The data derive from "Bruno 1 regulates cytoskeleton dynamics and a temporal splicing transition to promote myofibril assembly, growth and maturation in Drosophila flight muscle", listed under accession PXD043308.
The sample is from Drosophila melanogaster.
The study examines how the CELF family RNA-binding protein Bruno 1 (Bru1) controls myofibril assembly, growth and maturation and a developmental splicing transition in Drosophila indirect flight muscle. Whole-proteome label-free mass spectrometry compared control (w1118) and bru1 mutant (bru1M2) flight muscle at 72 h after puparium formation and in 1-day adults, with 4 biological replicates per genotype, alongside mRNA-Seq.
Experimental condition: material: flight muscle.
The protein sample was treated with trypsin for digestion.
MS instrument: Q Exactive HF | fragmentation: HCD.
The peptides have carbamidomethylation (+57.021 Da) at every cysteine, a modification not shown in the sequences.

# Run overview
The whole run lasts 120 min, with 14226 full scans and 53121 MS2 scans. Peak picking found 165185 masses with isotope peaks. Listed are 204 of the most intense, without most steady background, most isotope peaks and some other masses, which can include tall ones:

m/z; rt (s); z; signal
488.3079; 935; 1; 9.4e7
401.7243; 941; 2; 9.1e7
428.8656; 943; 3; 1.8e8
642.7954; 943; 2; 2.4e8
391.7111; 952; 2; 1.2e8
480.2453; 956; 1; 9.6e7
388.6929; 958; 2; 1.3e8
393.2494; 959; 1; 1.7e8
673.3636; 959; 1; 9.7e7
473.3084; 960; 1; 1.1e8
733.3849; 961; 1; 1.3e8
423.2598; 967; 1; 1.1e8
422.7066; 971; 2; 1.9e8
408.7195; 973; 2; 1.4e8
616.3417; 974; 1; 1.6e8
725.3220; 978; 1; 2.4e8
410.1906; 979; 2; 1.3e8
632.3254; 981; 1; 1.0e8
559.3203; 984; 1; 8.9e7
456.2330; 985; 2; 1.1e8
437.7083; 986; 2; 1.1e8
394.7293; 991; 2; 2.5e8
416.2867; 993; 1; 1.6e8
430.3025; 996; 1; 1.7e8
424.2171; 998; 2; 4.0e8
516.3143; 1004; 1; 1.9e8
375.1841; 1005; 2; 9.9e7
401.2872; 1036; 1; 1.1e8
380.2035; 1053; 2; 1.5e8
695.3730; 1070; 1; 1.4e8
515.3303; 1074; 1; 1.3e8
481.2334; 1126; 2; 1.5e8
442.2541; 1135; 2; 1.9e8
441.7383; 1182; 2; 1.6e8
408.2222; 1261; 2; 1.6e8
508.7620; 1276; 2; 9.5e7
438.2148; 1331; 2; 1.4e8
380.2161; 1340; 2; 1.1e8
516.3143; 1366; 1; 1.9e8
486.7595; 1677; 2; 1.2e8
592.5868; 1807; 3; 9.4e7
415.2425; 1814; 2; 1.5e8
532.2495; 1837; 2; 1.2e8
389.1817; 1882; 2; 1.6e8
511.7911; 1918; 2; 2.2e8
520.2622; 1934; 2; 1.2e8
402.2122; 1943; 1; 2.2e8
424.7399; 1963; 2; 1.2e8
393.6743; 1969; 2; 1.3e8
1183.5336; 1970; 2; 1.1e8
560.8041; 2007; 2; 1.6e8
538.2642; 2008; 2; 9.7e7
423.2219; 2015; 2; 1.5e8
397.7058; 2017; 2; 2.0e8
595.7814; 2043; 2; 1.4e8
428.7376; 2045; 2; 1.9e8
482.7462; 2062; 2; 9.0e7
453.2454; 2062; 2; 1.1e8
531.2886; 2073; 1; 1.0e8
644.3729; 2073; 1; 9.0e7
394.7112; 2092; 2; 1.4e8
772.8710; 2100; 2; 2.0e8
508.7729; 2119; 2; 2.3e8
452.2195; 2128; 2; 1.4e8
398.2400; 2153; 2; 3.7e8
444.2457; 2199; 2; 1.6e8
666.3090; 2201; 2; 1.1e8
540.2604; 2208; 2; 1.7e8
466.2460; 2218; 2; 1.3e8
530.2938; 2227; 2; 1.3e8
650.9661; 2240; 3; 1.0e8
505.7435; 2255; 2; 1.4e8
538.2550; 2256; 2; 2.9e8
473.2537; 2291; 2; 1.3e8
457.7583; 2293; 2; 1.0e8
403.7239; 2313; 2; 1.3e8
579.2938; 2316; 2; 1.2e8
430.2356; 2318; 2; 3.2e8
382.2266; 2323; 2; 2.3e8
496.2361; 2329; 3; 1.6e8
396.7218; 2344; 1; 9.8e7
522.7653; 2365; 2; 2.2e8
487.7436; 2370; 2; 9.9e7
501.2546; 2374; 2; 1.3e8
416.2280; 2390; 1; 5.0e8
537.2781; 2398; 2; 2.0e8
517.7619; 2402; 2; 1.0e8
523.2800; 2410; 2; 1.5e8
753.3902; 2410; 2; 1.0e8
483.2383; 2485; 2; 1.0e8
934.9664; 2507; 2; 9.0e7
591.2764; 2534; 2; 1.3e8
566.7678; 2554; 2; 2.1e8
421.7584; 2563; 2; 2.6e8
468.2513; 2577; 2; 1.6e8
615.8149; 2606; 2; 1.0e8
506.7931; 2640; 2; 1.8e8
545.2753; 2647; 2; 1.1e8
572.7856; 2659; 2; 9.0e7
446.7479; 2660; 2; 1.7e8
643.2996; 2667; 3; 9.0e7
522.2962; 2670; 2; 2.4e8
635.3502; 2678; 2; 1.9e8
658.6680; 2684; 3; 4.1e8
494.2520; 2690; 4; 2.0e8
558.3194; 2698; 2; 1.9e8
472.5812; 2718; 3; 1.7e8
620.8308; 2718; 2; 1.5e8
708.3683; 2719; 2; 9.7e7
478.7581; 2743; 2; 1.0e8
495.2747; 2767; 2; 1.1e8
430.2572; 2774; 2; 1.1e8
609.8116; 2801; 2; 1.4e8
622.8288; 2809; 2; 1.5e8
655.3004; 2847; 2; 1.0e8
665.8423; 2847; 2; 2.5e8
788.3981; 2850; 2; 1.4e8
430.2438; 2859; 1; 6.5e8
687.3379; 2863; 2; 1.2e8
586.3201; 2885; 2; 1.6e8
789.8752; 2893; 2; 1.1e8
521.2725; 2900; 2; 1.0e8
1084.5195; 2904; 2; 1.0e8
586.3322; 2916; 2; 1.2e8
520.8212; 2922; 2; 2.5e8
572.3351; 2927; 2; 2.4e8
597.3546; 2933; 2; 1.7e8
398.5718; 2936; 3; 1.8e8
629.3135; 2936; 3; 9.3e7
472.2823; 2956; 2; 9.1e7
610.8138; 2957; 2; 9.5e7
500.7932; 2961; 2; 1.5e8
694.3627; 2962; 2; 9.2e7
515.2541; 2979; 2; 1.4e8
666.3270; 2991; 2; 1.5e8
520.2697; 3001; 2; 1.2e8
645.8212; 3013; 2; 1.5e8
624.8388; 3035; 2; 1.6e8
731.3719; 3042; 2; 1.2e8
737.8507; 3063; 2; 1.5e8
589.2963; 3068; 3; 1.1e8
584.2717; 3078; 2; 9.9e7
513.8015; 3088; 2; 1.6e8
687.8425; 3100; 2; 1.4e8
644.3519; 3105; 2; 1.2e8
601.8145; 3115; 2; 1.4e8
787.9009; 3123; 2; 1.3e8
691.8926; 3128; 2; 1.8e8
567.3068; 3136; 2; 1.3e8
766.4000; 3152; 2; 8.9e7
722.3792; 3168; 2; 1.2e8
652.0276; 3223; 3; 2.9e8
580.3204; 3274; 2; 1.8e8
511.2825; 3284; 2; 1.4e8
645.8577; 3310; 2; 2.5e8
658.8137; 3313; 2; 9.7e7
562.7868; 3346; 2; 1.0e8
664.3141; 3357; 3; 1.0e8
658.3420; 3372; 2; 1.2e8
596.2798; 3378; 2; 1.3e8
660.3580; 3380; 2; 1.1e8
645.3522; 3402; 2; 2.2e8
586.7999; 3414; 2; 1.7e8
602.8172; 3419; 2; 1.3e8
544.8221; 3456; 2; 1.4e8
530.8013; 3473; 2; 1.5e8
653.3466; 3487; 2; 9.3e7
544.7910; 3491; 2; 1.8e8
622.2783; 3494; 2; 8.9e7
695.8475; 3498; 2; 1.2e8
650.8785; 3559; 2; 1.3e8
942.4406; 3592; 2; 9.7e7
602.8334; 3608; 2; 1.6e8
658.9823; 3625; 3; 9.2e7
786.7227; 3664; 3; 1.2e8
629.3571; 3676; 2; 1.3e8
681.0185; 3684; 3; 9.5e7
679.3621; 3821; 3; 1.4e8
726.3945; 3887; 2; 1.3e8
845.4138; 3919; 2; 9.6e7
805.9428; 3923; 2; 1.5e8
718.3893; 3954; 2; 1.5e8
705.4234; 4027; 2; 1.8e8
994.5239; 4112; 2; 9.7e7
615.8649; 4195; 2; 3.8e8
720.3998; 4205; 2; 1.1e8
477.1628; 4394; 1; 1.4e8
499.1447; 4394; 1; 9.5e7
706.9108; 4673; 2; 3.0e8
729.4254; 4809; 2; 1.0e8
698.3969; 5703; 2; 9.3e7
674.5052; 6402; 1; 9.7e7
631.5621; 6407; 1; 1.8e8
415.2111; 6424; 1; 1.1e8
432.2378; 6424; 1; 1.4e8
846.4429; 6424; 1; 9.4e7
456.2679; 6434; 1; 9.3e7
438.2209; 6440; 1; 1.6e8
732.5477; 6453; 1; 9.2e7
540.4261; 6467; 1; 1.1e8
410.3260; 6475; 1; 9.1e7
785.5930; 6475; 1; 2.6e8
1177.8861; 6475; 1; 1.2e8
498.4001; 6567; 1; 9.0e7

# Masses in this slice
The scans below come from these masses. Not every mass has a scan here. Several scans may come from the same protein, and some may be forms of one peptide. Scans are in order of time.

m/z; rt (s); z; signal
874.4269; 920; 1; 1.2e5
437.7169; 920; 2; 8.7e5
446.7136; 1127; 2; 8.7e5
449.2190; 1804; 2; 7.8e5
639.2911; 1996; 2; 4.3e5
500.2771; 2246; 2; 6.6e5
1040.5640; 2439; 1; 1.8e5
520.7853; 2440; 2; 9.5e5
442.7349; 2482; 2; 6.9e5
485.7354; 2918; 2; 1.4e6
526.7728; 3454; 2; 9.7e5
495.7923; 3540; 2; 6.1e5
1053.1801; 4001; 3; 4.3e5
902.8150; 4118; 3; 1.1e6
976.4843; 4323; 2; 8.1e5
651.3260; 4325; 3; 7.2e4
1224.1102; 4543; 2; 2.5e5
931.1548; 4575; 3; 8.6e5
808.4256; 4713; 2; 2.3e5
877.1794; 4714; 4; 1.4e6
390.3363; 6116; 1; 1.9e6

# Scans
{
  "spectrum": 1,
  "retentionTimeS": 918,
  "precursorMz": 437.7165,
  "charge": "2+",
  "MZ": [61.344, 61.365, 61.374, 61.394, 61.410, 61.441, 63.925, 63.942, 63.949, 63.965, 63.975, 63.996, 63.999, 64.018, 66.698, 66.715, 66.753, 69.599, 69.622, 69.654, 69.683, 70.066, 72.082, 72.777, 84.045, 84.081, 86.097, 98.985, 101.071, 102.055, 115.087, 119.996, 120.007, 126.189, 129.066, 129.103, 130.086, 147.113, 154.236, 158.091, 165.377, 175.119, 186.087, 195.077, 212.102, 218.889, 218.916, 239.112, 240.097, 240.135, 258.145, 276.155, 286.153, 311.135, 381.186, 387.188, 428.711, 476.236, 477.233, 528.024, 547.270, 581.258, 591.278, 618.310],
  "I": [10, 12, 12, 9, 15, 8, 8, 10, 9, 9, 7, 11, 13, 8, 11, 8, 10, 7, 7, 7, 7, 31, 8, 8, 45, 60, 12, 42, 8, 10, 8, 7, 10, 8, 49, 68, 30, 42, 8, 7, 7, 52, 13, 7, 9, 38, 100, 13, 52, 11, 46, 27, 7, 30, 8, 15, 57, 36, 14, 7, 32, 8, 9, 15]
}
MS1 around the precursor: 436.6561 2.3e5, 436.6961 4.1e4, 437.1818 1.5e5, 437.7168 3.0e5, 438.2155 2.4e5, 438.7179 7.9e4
Best candidate: QQAAAEEK (95%)
Source protein: GH09241p (CT19169, Q961R9)
Annotated peaks: {"imm. E-H2O": 84.045, "imm. K-NH3": 84.081, "a1": 101.071, "imm. E": 102.055, "y1-H2O": 129.103, "y1-NH3": 130.086, "y1": 147.113, "b2-H2O": 239.112, "b2-NH3": 240.097, "y2-H2O": 258.145, "y2": 276.155, "b3-NH3": 311.135, "b4-H2O": 381.186, "y3-H2O": 387.188, "precursor-H2O++": 428.711, "y4": 476.236, "y5": 547.270, "b6-H2O": 581.258, "y6": 618.310}

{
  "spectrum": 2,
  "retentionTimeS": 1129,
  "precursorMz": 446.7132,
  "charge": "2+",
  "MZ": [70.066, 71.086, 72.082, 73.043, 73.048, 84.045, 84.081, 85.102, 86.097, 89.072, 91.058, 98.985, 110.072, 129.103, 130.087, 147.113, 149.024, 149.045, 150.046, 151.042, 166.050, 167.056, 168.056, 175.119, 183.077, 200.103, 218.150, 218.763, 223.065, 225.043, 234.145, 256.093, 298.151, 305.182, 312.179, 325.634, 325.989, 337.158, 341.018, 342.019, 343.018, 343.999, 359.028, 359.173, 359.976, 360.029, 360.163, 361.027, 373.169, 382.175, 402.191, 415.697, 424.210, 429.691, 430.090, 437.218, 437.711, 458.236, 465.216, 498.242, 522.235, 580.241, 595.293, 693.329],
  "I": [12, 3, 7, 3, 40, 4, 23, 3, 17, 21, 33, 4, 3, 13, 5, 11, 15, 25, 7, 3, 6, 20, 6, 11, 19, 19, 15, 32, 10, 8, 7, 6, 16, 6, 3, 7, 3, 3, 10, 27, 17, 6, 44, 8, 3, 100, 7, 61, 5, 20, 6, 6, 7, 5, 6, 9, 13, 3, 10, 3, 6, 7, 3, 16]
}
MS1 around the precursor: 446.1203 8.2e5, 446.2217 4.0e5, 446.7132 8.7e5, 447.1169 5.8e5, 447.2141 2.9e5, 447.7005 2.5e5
Best candidate: AQLDCASK (99%)
Source protein: Uncharacterized protein, isoform F (CG10977, M9PBR6)
Annotated peaks: {"imm. Q-NH3": 84.045, "imm. K-NH3": 84.081, "imm. L/I": 86.097, "y1-H2O": 129.103, "y1-NH3": 130.087, "y1": 147.113, "b2-NH3": 183.077, "b2": 200.103, "y2": 234.145, "y3": 305.182, "y7-H2O++": 402.191, "precursor-H2O++": 437.711, "y4": 465.216, "y5": 580.241, "y6": 693.329}

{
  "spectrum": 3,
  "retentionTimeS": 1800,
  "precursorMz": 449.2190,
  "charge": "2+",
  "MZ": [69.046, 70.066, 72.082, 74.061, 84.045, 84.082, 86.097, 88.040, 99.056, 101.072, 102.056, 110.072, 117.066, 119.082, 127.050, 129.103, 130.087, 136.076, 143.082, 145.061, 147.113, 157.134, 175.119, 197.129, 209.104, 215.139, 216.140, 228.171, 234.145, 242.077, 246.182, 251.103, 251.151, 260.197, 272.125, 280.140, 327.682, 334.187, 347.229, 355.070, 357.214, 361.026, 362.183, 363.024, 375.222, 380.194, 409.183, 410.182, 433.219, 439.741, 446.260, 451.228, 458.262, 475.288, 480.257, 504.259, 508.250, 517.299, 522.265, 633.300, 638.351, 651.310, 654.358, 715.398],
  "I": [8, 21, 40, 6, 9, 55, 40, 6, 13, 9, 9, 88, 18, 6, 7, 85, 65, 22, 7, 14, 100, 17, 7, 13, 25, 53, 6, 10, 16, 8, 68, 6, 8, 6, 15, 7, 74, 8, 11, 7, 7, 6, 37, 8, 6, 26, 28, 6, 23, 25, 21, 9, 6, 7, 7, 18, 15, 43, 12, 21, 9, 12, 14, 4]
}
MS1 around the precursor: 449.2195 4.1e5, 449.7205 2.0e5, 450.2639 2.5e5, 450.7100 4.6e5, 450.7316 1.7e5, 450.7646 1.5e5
Best candidate: GSDYQLSK (99%)
Source protein: Tyrosine--tRNA ligase (TyrRS, Q9VV60)
Annotated peaks: {"imm. Q-NH3": 84.045, "imm. K-NH3": 84.082, "imm. L/I": 86.097, "imm. D": 88.040, "imm. Q": 101.072, "a2": 117.066, "b2-H2O": 127.050, "y1-H2O": 129.103, "y1-NH3": 130.087, "imm. Y": 136.076, "b2": 145.061, "y1": 147.113, "y2": 234.145, "b3-H2O": 242.077, "y3": 347.229, "y4-NH3": 458.262, "y4": 475.288, "y5": 638.351}

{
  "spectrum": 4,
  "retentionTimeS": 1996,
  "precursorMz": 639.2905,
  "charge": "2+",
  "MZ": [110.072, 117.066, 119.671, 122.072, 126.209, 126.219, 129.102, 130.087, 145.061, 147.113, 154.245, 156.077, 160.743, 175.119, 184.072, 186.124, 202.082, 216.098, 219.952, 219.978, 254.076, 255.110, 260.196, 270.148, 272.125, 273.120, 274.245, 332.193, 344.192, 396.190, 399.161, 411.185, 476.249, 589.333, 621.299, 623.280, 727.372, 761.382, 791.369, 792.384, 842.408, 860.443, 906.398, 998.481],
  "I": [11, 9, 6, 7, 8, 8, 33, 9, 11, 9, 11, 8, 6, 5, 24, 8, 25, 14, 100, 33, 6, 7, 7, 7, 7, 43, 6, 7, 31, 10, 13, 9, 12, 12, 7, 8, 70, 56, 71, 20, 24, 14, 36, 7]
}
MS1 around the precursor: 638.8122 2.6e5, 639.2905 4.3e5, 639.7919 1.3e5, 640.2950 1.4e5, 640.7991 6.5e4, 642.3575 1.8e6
Best candidate: SGAGVDPATAM(ox)ER (90%)
Source protein: Uncharacterized protein, isoform F (CG10977, M9PBR6)
Annotated peaks: {"a2": 117.066, "b2": 145.061, "y1": 175.119, "b3": 216.098, "b4-H2O": 255.110, "int GVD": 272.125, "b4": 273.120, "y7++": 396.190, "y5": 623.280, "y7-CH4SO": 727.372, "y7": 791.369, "y8": 906.398}

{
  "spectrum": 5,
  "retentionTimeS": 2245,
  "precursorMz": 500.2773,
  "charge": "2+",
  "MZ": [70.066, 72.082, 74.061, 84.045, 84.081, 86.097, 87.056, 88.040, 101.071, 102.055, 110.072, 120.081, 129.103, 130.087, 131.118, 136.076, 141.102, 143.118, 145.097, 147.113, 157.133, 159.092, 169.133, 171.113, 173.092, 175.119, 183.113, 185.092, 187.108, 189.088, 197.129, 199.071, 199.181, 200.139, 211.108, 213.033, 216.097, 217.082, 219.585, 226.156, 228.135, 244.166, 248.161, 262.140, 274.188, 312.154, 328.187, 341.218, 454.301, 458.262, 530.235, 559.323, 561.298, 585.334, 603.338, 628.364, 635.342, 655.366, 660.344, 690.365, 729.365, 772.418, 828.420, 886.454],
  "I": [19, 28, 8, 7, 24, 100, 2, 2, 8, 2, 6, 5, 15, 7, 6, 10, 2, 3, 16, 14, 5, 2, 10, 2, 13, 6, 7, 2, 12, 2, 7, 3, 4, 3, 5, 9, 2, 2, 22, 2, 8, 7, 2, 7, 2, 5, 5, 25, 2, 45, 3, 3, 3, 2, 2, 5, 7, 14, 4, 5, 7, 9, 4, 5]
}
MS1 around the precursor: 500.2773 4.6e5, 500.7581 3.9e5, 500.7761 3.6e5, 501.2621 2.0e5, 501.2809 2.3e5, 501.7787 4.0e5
Best candidate: INGSGIPVDK (99%)
Source protein: GH09241p (CT19169, Q961R9)
Annotated peaks: {"imm. P": 70.066, "imm. V": 72.082, "imm. K-NH3": 84.081, "imm. L/I": 86.097, "imm. N": 87.056, "imm. D": 88.040, "y1-H2O": 129.103, "y1-NH3": 130.087, "int GI-CO": 143.118, "y1": 147.113, "int PV-CO": 169.133, "int GI": 171.113, "int PV": 197.129, "a2": 200.139, "b2-NH3": 211.108, "b2": 228.135, "y2": 262.140, "int PVD": 312.154, "y4": 458.262, "y6": 628.364, "y8": 772.418, "y9": 886.454}

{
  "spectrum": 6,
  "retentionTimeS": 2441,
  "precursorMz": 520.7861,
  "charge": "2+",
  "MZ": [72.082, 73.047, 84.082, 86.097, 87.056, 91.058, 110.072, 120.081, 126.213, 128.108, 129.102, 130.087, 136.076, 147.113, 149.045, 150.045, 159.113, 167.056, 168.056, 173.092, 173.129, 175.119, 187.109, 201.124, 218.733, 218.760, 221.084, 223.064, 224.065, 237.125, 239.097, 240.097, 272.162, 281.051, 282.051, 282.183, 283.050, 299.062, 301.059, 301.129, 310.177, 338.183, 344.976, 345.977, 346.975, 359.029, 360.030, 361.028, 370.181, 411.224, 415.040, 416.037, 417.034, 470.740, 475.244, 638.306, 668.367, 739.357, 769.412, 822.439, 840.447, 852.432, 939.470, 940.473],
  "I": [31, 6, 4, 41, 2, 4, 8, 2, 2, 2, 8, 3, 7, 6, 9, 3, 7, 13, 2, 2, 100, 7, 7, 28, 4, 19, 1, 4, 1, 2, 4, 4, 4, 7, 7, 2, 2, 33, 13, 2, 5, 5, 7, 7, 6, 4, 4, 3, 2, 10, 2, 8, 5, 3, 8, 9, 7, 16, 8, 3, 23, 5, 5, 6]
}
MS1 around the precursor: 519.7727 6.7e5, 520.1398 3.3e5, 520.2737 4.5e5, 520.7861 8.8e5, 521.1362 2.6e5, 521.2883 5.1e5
Best candidate: SIATSAVTYK (99%)
Source protein: Uncharacterized protein, isoform F (CG10977, M9PBR6)
Annotated peaks: {"imm. V": 72.082, "imm. K-NH3": 84.082, "imm. L/I": 86.097, "y1-H2O": 129.102, "y1-NH3": 130.087, "imm. Y": 136.076, "y1": 147.113, "int AT": 173.092, "a2": 173.129, "b2": 201.124, "b3": 272.162, "y2": 310.177, "y3": 411.224, "y6": 668.367, "y7": 769.412, "y8-H2O": 822.439, "y8": 840.447}

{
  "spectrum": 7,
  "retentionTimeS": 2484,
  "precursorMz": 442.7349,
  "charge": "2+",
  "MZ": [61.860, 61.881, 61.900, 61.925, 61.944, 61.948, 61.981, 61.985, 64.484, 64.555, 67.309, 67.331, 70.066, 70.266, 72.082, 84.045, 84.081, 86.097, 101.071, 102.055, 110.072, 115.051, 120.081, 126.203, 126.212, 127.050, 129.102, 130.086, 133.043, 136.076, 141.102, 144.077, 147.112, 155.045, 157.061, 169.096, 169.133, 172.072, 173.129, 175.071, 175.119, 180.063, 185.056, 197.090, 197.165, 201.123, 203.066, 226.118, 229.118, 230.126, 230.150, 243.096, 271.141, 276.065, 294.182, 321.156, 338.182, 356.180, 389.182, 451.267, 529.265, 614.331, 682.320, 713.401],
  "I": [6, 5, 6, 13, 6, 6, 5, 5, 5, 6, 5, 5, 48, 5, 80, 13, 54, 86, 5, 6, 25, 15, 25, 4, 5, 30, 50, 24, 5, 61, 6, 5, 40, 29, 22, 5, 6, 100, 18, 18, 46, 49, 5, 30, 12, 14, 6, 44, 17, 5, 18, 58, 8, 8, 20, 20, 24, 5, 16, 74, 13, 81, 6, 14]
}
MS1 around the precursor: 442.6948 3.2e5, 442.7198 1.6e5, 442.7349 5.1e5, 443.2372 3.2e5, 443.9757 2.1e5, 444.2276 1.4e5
Best candidate: GNVYLYR (98%)
Source protein: SURF1-like protein (Surf1, Q9U4F3)
Annotated peaks: {"imm. V": 72.082, "imm. L/I": 86.097, "imm. Y": 136.076, "a2": 144.077, "b2-NH3": 155.045, "b2": 172.072, "y1": 175.119, "b3": 271.141, "y2-NH3": 321.156, "y2": 338.182, "y3": 451.267, "y4": 614.331, "y5": 713.401}

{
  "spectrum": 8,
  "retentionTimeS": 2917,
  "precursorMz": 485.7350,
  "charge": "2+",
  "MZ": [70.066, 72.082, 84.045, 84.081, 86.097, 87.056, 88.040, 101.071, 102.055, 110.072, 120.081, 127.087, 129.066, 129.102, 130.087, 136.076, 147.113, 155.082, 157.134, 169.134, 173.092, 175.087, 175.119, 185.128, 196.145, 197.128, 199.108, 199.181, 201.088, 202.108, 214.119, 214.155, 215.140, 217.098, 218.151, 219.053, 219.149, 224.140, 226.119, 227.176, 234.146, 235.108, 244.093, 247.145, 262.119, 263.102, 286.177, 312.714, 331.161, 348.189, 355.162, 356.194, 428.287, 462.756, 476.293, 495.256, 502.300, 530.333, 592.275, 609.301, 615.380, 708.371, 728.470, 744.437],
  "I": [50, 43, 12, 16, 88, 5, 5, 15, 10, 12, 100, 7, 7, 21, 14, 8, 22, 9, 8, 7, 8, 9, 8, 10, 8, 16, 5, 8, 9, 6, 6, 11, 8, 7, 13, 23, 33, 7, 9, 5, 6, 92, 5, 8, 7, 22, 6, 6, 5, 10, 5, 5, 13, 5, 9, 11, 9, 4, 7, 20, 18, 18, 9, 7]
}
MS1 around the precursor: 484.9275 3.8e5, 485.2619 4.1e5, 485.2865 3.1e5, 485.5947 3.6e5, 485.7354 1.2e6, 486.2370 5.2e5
Best candidate: DFVNFNSK (99%)
Source protein: Uncharacterized protein, isoform F (CG10977, M9PBR6)
Annotated peaks: {"imm. V": 72.082, "imm. K-NH3": 84.081, "imm. N": 87.056, "a1": 88.040, "imm. F": 120.081, "y1-H2O": 129.102, "y1-NH3": 130.087, "y1": 147.113, "y2": 234.146, "a2": 235.108, "b2": 263.102, "y3-NH3": 331.161, "y3": 348.189, "y4": 495.256, "y5-NH3": 592.275, "y5": 609.301, "y6": 708.371}

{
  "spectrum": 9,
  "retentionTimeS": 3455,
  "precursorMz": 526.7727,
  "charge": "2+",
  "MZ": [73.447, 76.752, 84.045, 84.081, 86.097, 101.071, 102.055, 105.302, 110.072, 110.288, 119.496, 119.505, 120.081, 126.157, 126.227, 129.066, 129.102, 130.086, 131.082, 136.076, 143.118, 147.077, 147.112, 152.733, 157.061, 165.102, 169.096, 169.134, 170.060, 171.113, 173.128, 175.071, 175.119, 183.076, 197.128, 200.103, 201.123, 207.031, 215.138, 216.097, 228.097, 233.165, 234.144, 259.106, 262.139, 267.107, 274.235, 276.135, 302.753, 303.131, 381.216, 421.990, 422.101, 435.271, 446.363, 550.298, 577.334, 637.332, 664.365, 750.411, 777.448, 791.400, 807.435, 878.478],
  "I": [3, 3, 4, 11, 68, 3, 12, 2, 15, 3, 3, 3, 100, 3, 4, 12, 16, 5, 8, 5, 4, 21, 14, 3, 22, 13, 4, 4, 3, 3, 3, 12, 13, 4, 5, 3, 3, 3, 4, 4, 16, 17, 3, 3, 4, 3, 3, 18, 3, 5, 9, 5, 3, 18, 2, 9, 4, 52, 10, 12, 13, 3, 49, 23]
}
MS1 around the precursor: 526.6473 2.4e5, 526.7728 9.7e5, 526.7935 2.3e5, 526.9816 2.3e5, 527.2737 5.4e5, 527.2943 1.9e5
Best candidate: SSAGLSDLFR (99%)
Source protein: GH09241p (CT19169, Q961R9)
Annotated peaks: {"imm. L/I": 86.097, "int AG-CO": 101.071, "imm. F": 120.081, "int AG": 129.066, "int GL-CO": 143.118, "a2": 147.077, "b2-H2O": 157.061, "int GL": 171.113, "int LS-CO": 173.128, "b2": 175.071, "y1": 175.119, "int LS": 201.123, "int SAG": 216.097, "b3-H2O": 228.097, "b4": 303.131, "y3": 435.271, "y4": 550.298, "y5": 637.332, "y6": 750.411, "y7": 807.435, "y8": 878.478}

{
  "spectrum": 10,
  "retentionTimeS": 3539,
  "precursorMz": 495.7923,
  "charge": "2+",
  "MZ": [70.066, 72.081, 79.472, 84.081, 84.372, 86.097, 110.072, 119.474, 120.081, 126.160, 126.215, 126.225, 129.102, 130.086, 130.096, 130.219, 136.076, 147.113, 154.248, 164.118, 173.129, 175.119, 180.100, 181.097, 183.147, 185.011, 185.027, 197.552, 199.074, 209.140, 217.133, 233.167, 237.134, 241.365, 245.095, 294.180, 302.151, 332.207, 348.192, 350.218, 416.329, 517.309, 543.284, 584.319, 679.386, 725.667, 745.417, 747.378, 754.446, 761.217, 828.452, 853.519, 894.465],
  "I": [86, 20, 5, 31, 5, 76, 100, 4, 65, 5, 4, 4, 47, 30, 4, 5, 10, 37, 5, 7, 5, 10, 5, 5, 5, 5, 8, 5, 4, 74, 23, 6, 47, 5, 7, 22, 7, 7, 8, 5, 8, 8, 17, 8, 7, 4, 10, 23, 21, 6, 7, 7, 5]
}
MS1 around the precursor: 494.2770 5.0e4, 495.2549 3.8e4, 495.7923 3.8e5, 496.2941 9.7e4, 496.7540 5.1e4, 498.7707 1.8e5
Best candidate: HVLFSLFK (99%)
Source protein: Tyrosine--tRNA ligase (TyrRS, Q9VV60)
Annotated peaks: {"imm. V": 72.081, "imm. K-NH3": 84.081, "imm. L/I": 86.097, "imm. H": 110.072, "imm. F": 120.081, "y1-H2O": 129.102, "y1-NH3": 130.086, "y1": 147.113, "a2": 209.140, "b2": 237.134, "y2": 294.180, "b3-H2O": 332.207, "int LFS": 348.192, "b3": 350.218, "b5": 584.319, "b6-H2O": 679.386, "y6": 754.446, "y7": 853.519}

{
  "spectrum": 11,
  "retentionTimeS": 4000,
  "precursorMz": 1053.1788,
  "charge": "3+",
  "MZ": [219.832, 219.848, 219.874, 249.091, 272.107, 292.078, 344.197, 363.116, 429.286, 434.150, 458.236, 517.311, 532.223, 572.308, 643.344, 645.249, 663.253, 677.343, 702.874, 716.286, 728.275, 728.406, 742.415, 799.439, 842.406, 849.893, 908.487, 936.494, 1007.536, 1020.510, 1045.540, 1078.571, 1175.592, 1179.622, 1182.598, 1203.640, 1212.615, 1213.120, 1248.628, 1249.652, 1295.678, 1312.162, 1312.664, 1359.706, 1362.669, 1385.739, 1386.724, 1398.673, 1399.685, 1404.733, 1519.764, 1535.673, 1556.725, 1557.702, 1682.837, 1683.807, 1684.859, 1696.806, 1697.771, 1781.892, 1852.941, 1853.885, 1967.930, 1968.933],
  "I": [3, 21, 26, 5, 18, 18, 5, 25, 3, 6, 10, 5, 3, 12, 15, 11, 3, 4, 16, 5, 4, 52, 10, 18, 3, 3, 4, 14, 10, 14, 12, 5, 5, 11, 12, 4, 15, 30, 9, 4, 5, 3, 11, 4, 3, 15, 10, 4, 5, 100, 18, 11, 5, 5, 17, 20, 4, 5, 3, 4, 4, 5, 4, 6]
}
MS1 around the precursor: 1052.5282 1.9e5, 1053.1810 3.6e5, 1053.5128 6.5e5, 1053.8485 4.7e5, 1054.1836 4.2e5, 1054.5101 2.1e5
Best candidate: MCAATGAAPVFLDAVYDPQTAAHAPIGGQTR (99%)
Source protein: SURF1-like protein (Surf1, Q9U4F3)
Annotated peaks: {"b2": 292.078, "int PVF": 344.197, "b3": 363.116, "b4": 434.150, "int PVFLD": 572.308, "int PVFLDA": 643.344, "b7-H2O": 645.249, "b7": 663.253, "y14++": 702.874, "b8-H2O": 716.286, "y7": 728.406, "y8": 799.439, "y9": 936.494, "y10": 1007.536, "y11": 1078.571, "y12": 1179.622, "y23++": 1212.615, "y23++ isotope": 1213.120, "y26++": 1312.162, "y27++": 1362.669, "y14-H2O": 1386.724, "y14": 1404.733, "y15": 1519.764, "y16": 1682.837, "y17": 1781.892, "y18": 1852.941, "y19": 1967.930, "y19 isotope": 1968.933}

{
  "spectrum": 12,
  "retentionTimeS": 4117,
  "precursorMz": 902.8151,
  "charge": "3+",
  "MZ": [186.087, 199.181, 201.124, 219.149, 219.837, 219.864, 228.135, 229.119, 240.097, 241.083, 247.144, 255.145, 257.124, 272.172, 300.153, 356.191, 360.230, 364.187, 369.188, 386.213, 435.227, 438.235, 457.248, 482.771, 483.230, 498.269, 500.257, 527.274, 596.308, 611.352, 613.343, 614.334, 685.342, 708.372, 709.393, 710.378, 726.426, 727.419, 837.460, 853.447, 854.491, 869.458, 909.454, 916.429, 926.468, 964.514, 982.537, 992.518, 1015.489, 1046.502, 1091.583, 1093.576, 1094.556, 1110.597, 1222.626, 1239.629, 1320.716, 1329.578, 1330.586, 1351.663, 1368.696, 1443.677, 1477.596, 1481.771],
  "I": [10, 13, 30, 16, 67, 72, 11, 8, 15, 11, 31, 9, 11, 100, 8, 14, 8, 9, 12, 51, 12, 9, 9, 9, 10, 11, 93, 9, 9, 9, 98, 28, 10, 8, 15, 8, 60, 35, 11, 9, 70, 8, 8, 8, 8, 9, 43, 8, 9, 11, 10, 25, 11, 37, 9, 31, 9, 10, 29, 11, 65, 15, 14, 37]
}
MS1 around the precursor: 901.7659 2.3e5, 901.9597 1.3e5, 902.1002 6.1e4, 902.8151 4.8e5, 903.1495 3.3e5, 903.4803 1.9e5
Best candidate: no confident match

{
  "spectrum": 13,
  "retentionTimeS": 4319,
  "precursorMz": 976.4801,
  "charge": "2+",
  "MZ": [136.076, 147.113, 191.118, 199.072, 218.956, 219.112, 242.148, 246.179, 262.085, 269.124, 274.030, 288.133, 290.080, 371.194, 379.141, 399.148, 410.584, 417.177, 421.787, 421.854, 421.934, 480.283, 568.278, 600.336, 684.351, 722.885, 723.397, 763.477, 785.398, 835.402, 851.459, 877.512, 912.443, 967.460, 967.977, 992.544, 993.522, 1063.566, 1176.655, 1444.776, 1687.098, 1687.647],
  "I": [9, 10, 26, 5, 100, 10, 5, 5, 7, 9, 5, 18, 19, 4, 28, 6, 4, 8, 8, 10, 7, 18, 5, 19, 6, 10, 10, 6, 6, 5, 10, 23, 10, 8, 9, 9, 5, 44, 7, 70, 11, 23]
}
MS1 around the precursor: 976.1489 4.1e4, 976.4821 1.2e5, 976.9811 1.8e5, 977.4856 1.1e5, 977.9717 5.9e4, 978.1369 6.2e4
Best candidate: AFCEPGNIADNGLLSFVK (99%)
Source protein: Tyrosine--tRNA ligase (TyrRS, Q9VV60)
Annotated peaks: {"y1": 147.113, "a2": 191.118, "b2": 219.112, "y2": 246.179, "int CE-CO": 262.085, "int PGN": 269.124, "int CE": 290.080, "b3": 379.141, "y4": 480.283, "y14++": 722.885, "y7": 763.477, "y8": 877.512, "precursor-H2O++": 967.460, "precursor-NH3++": 967.977, "y9": 992.544, "y10": 1063.566, "y11": 1176.655, "y14": 1444.776}

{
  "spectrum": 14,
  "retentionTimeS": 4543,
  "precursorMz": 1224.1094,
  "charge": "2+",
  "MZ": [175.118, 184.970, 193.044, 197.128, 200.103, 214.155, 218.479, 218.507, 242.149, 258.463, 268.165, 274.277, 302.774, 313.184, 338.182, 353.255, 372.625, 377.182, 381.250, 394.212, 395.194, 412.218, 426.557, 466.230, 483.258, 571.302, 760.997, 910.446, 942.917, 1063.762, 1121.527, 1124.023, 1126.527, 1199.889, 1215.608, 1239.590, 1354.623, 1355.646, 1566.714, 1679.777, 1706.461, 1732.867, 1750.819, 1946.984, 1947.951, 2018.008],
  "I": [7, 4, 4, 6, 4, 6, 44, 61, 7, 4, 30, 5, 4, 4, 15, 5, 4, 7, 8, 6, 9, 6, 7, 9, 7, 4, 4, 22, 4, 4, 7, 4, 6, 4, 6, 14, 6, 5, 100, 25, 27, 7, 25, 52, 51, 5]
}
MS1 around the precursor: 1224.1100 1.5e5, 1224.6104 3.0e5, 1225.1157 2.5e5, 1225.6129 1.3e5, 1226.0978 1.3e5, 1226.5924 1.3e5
Best candidate: QLSTAPVALPDDLTDLAQMEYR (99%)
Source protein: SURF1-like protein (Surf1, Q9U4F3)
Annotated peaks: {"y1": 175.118, "int PV": 197.128, "int AQ": 200.103, "a2": 214.155, "b2": 242.149, "int APV": 268.165, "y2": 338.182, "int PVAL": 381.250, "b4-H2O": 412.218, "b5-H2O": 483.258, "y7": 910.446, "y9": 1126.527, "precursor-NH3++": 1215.608, "y10": 1239.590, "y11": 1354.623, "y13": 1566.714, "y14": 1679.777, "y15": 1750.819, "y17": 1946.984, "y18": 2018.008}

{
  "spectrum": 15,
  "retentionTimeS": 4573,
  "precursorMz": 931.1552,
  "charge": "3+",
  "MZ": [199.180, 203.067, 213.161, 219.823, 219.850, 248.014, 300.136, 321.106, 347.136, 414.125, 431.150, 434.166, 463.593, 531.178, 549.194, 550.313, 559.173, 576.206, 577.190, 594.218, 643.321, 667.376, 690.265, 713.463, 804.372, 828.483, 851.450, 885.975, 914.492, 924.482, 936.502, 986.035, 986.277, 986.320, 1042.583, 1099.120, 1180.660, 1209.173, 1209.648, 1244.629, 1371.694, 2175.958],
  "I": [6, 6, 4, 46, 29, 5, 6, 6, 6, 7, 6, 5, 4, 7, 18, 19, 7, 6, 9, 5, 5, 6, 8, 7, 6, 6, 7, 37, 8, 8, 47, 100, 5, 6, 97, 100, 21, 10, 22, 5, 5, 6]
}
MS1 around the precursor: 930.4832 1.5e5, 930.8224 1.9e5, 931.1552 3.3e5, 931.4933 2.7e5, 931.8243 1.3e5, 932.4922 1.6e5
Best candidate: DSGNGYLIVTPFQLADRDDIVLVNR picked at isotope +1 (99%)
Source protein: SURF1-like protein (Surf1, Q9U4F3)
Annotated peaks: {"b2": 203.067, "int IV": 213.161, "b5-NH3": 414.125, "b5": 431.150, "y9++": 550.313, "b6-H2O": 576.206, "b6-NH3": 577.190, "b6": 594.218, "b7-NH3": 690.265, "y6": 713.463, "y7": 828.483, "y15++": 885.975, "b17++": 924.482, "y16++": 936.502, "y17++": 986.035, "y18++": 1042.583, "y19++": 1099.120, "y20++": 1180.660, "y21++": 1209.173}

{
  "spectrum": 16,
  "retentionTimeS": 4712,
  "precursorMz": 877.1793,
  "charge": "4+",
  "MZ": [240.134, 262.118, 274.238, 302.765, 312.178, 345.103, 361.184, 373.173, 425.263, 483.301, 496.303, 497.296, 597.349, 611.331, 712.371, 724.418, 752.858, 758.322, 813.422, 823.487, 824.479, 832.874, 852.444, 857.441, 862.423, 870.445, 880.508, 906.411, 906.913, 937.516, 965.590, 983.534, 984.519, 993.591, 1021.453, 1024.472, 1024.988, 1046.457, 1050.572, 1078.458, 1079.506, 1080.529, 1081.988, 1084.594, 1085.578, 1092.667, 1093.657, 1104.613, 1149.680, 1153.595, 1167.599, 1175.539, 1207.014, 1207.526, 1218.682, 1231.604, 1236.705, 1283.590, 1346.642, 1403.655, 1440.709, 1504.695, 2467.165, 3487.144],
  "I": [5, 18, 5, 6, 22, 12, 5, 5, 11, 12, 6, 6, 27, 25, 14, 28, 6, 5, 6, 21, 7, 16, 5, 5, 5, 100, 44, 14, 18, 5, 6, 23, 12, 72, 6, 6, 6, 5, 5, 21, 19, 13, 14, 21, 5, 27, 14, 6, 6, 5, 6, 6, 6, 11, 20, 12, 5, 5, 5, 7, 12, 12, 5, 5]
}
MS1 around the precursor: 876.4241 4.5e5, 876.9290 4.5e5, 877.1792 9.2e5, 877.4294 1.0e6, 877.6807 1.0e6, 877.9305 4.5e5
Best candidate: no reliable match

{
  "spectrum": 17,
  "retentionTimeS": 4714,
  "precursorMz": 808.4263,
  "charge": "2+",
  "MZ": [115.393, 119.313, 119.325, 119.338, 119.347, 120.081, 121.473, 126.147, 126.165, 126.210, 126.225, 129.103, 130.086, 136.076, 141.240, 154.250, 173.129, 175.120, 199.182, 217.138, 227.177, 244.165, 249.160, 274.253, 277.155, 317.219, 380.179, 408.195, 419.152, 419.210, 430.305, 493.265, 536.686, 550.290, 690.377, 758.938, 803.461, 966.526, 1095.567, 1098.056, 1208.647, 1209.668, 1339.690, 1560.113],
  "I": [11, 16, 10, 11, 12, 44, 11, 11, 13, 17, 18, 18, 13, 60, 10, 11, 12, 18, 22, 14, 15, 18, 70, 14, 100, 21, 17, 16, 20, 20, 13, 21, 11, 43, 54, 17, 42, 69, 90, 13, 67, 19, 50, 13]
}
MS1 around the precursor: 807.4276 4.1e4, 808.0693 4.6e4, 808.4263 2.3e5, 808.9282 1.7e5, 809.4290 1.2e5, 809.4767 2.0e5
Best candidate: LYMIEYLSSELVR (99%)
Source protein: Cullin-2 (Cul2, Q9V9R2)
Annotated peaks: {"imm. Y": 136.076, "y1": 175.120, "a2": 249.160, "b2": 277.155, "b3": 408.195, "y6": 690.377, "y7": 803.461, "y8": 966.526, "y9": 1095.567, "y10": 1208.647, "y11": 1339.690}

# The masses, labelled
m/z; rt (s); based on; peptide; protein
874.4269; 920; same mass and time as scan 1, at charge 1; QQAAAEEK; GH09241p (Q961R9)
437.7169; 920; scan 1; QQAAAEEK; GH09241p (Q961R9)
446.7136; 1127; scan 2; AQLDCASK; Uncharacterized protein, isoform F (M9PBR6)
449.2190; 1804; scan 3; GSDYQLSK; TyrRS
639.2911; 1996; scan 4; SGAGVDPATAM(ox)ER; Uncharacterized protein, isoform F (M9PBR6)
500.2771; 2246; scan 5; INGSGIPVDK; GH09241p (Q961R9)
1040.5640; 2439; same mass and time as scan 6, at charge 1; SIATSAVTYK; Uncharacterized protein, isoform F (M9PBR6)
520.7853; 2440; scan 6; SIATSAVTYK; Uncharacterized protein, isoform F (M9PBR6)
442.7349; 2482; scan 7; GNVYLYR; Surf1
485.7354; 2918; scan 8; DFVNFNSK; Uncharacterized protein, isoform F (M9PBR6)
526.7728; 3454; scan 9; SSAGLSDLFR; GH09241p (Q961R9)
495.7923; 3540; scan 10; HVLFSLFK; TyrRS
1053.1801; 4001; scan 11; MCAATGAAPVFLDAVYDPQTAAHAPIGGQTR; Surf1
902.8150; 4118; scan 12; unassigned; -
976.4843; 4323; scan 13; AFCEPGNIADNGLLSFVK; TyrRS
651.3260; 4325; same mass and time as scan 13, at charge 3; AFCEPGNIADNGLLSFVK; TyrRS
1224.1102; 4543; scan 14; QLSTAPVALPDDLTDLAQMEYR; Surf1
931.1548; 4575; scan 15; DSGNGYLIVTPFQLADRDDIVLVNR picked at isotope +1; Surf1
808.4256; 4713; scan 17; LYMIEYLSSELVR; Cul2
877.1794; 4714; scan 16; unassigned; -
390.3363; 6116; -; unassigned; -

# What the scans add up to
- Scans 1, 5 and 9: 3 peptides of GH09241p (CT19169, Q961R9). These scans cover residues 293-302 and 311-328 of its 555 residues.
- Scans 2, 4, 6 and 8: 4 peptides of Uncharacterized protein, isoform F (CG10977, M9PBR6). These scans cover residues 300-307, 317-326, 417-424 and 436-448 of its 654 residues.
- Scans 3, 10 and 13: 3 peptides of Tyrosine--tRNA ligase (TyrRS, Q9VV60). These scans cover residues 119-126 and 247-272 of its 525 residues.
- Scans 7, 11, 14 and 15: 4 peptides of SURF1-like protein (Surf1, Q9U4F3). These scans cover residues 98-119, 157-181, 224-230 and 235-265 of its 300 residues.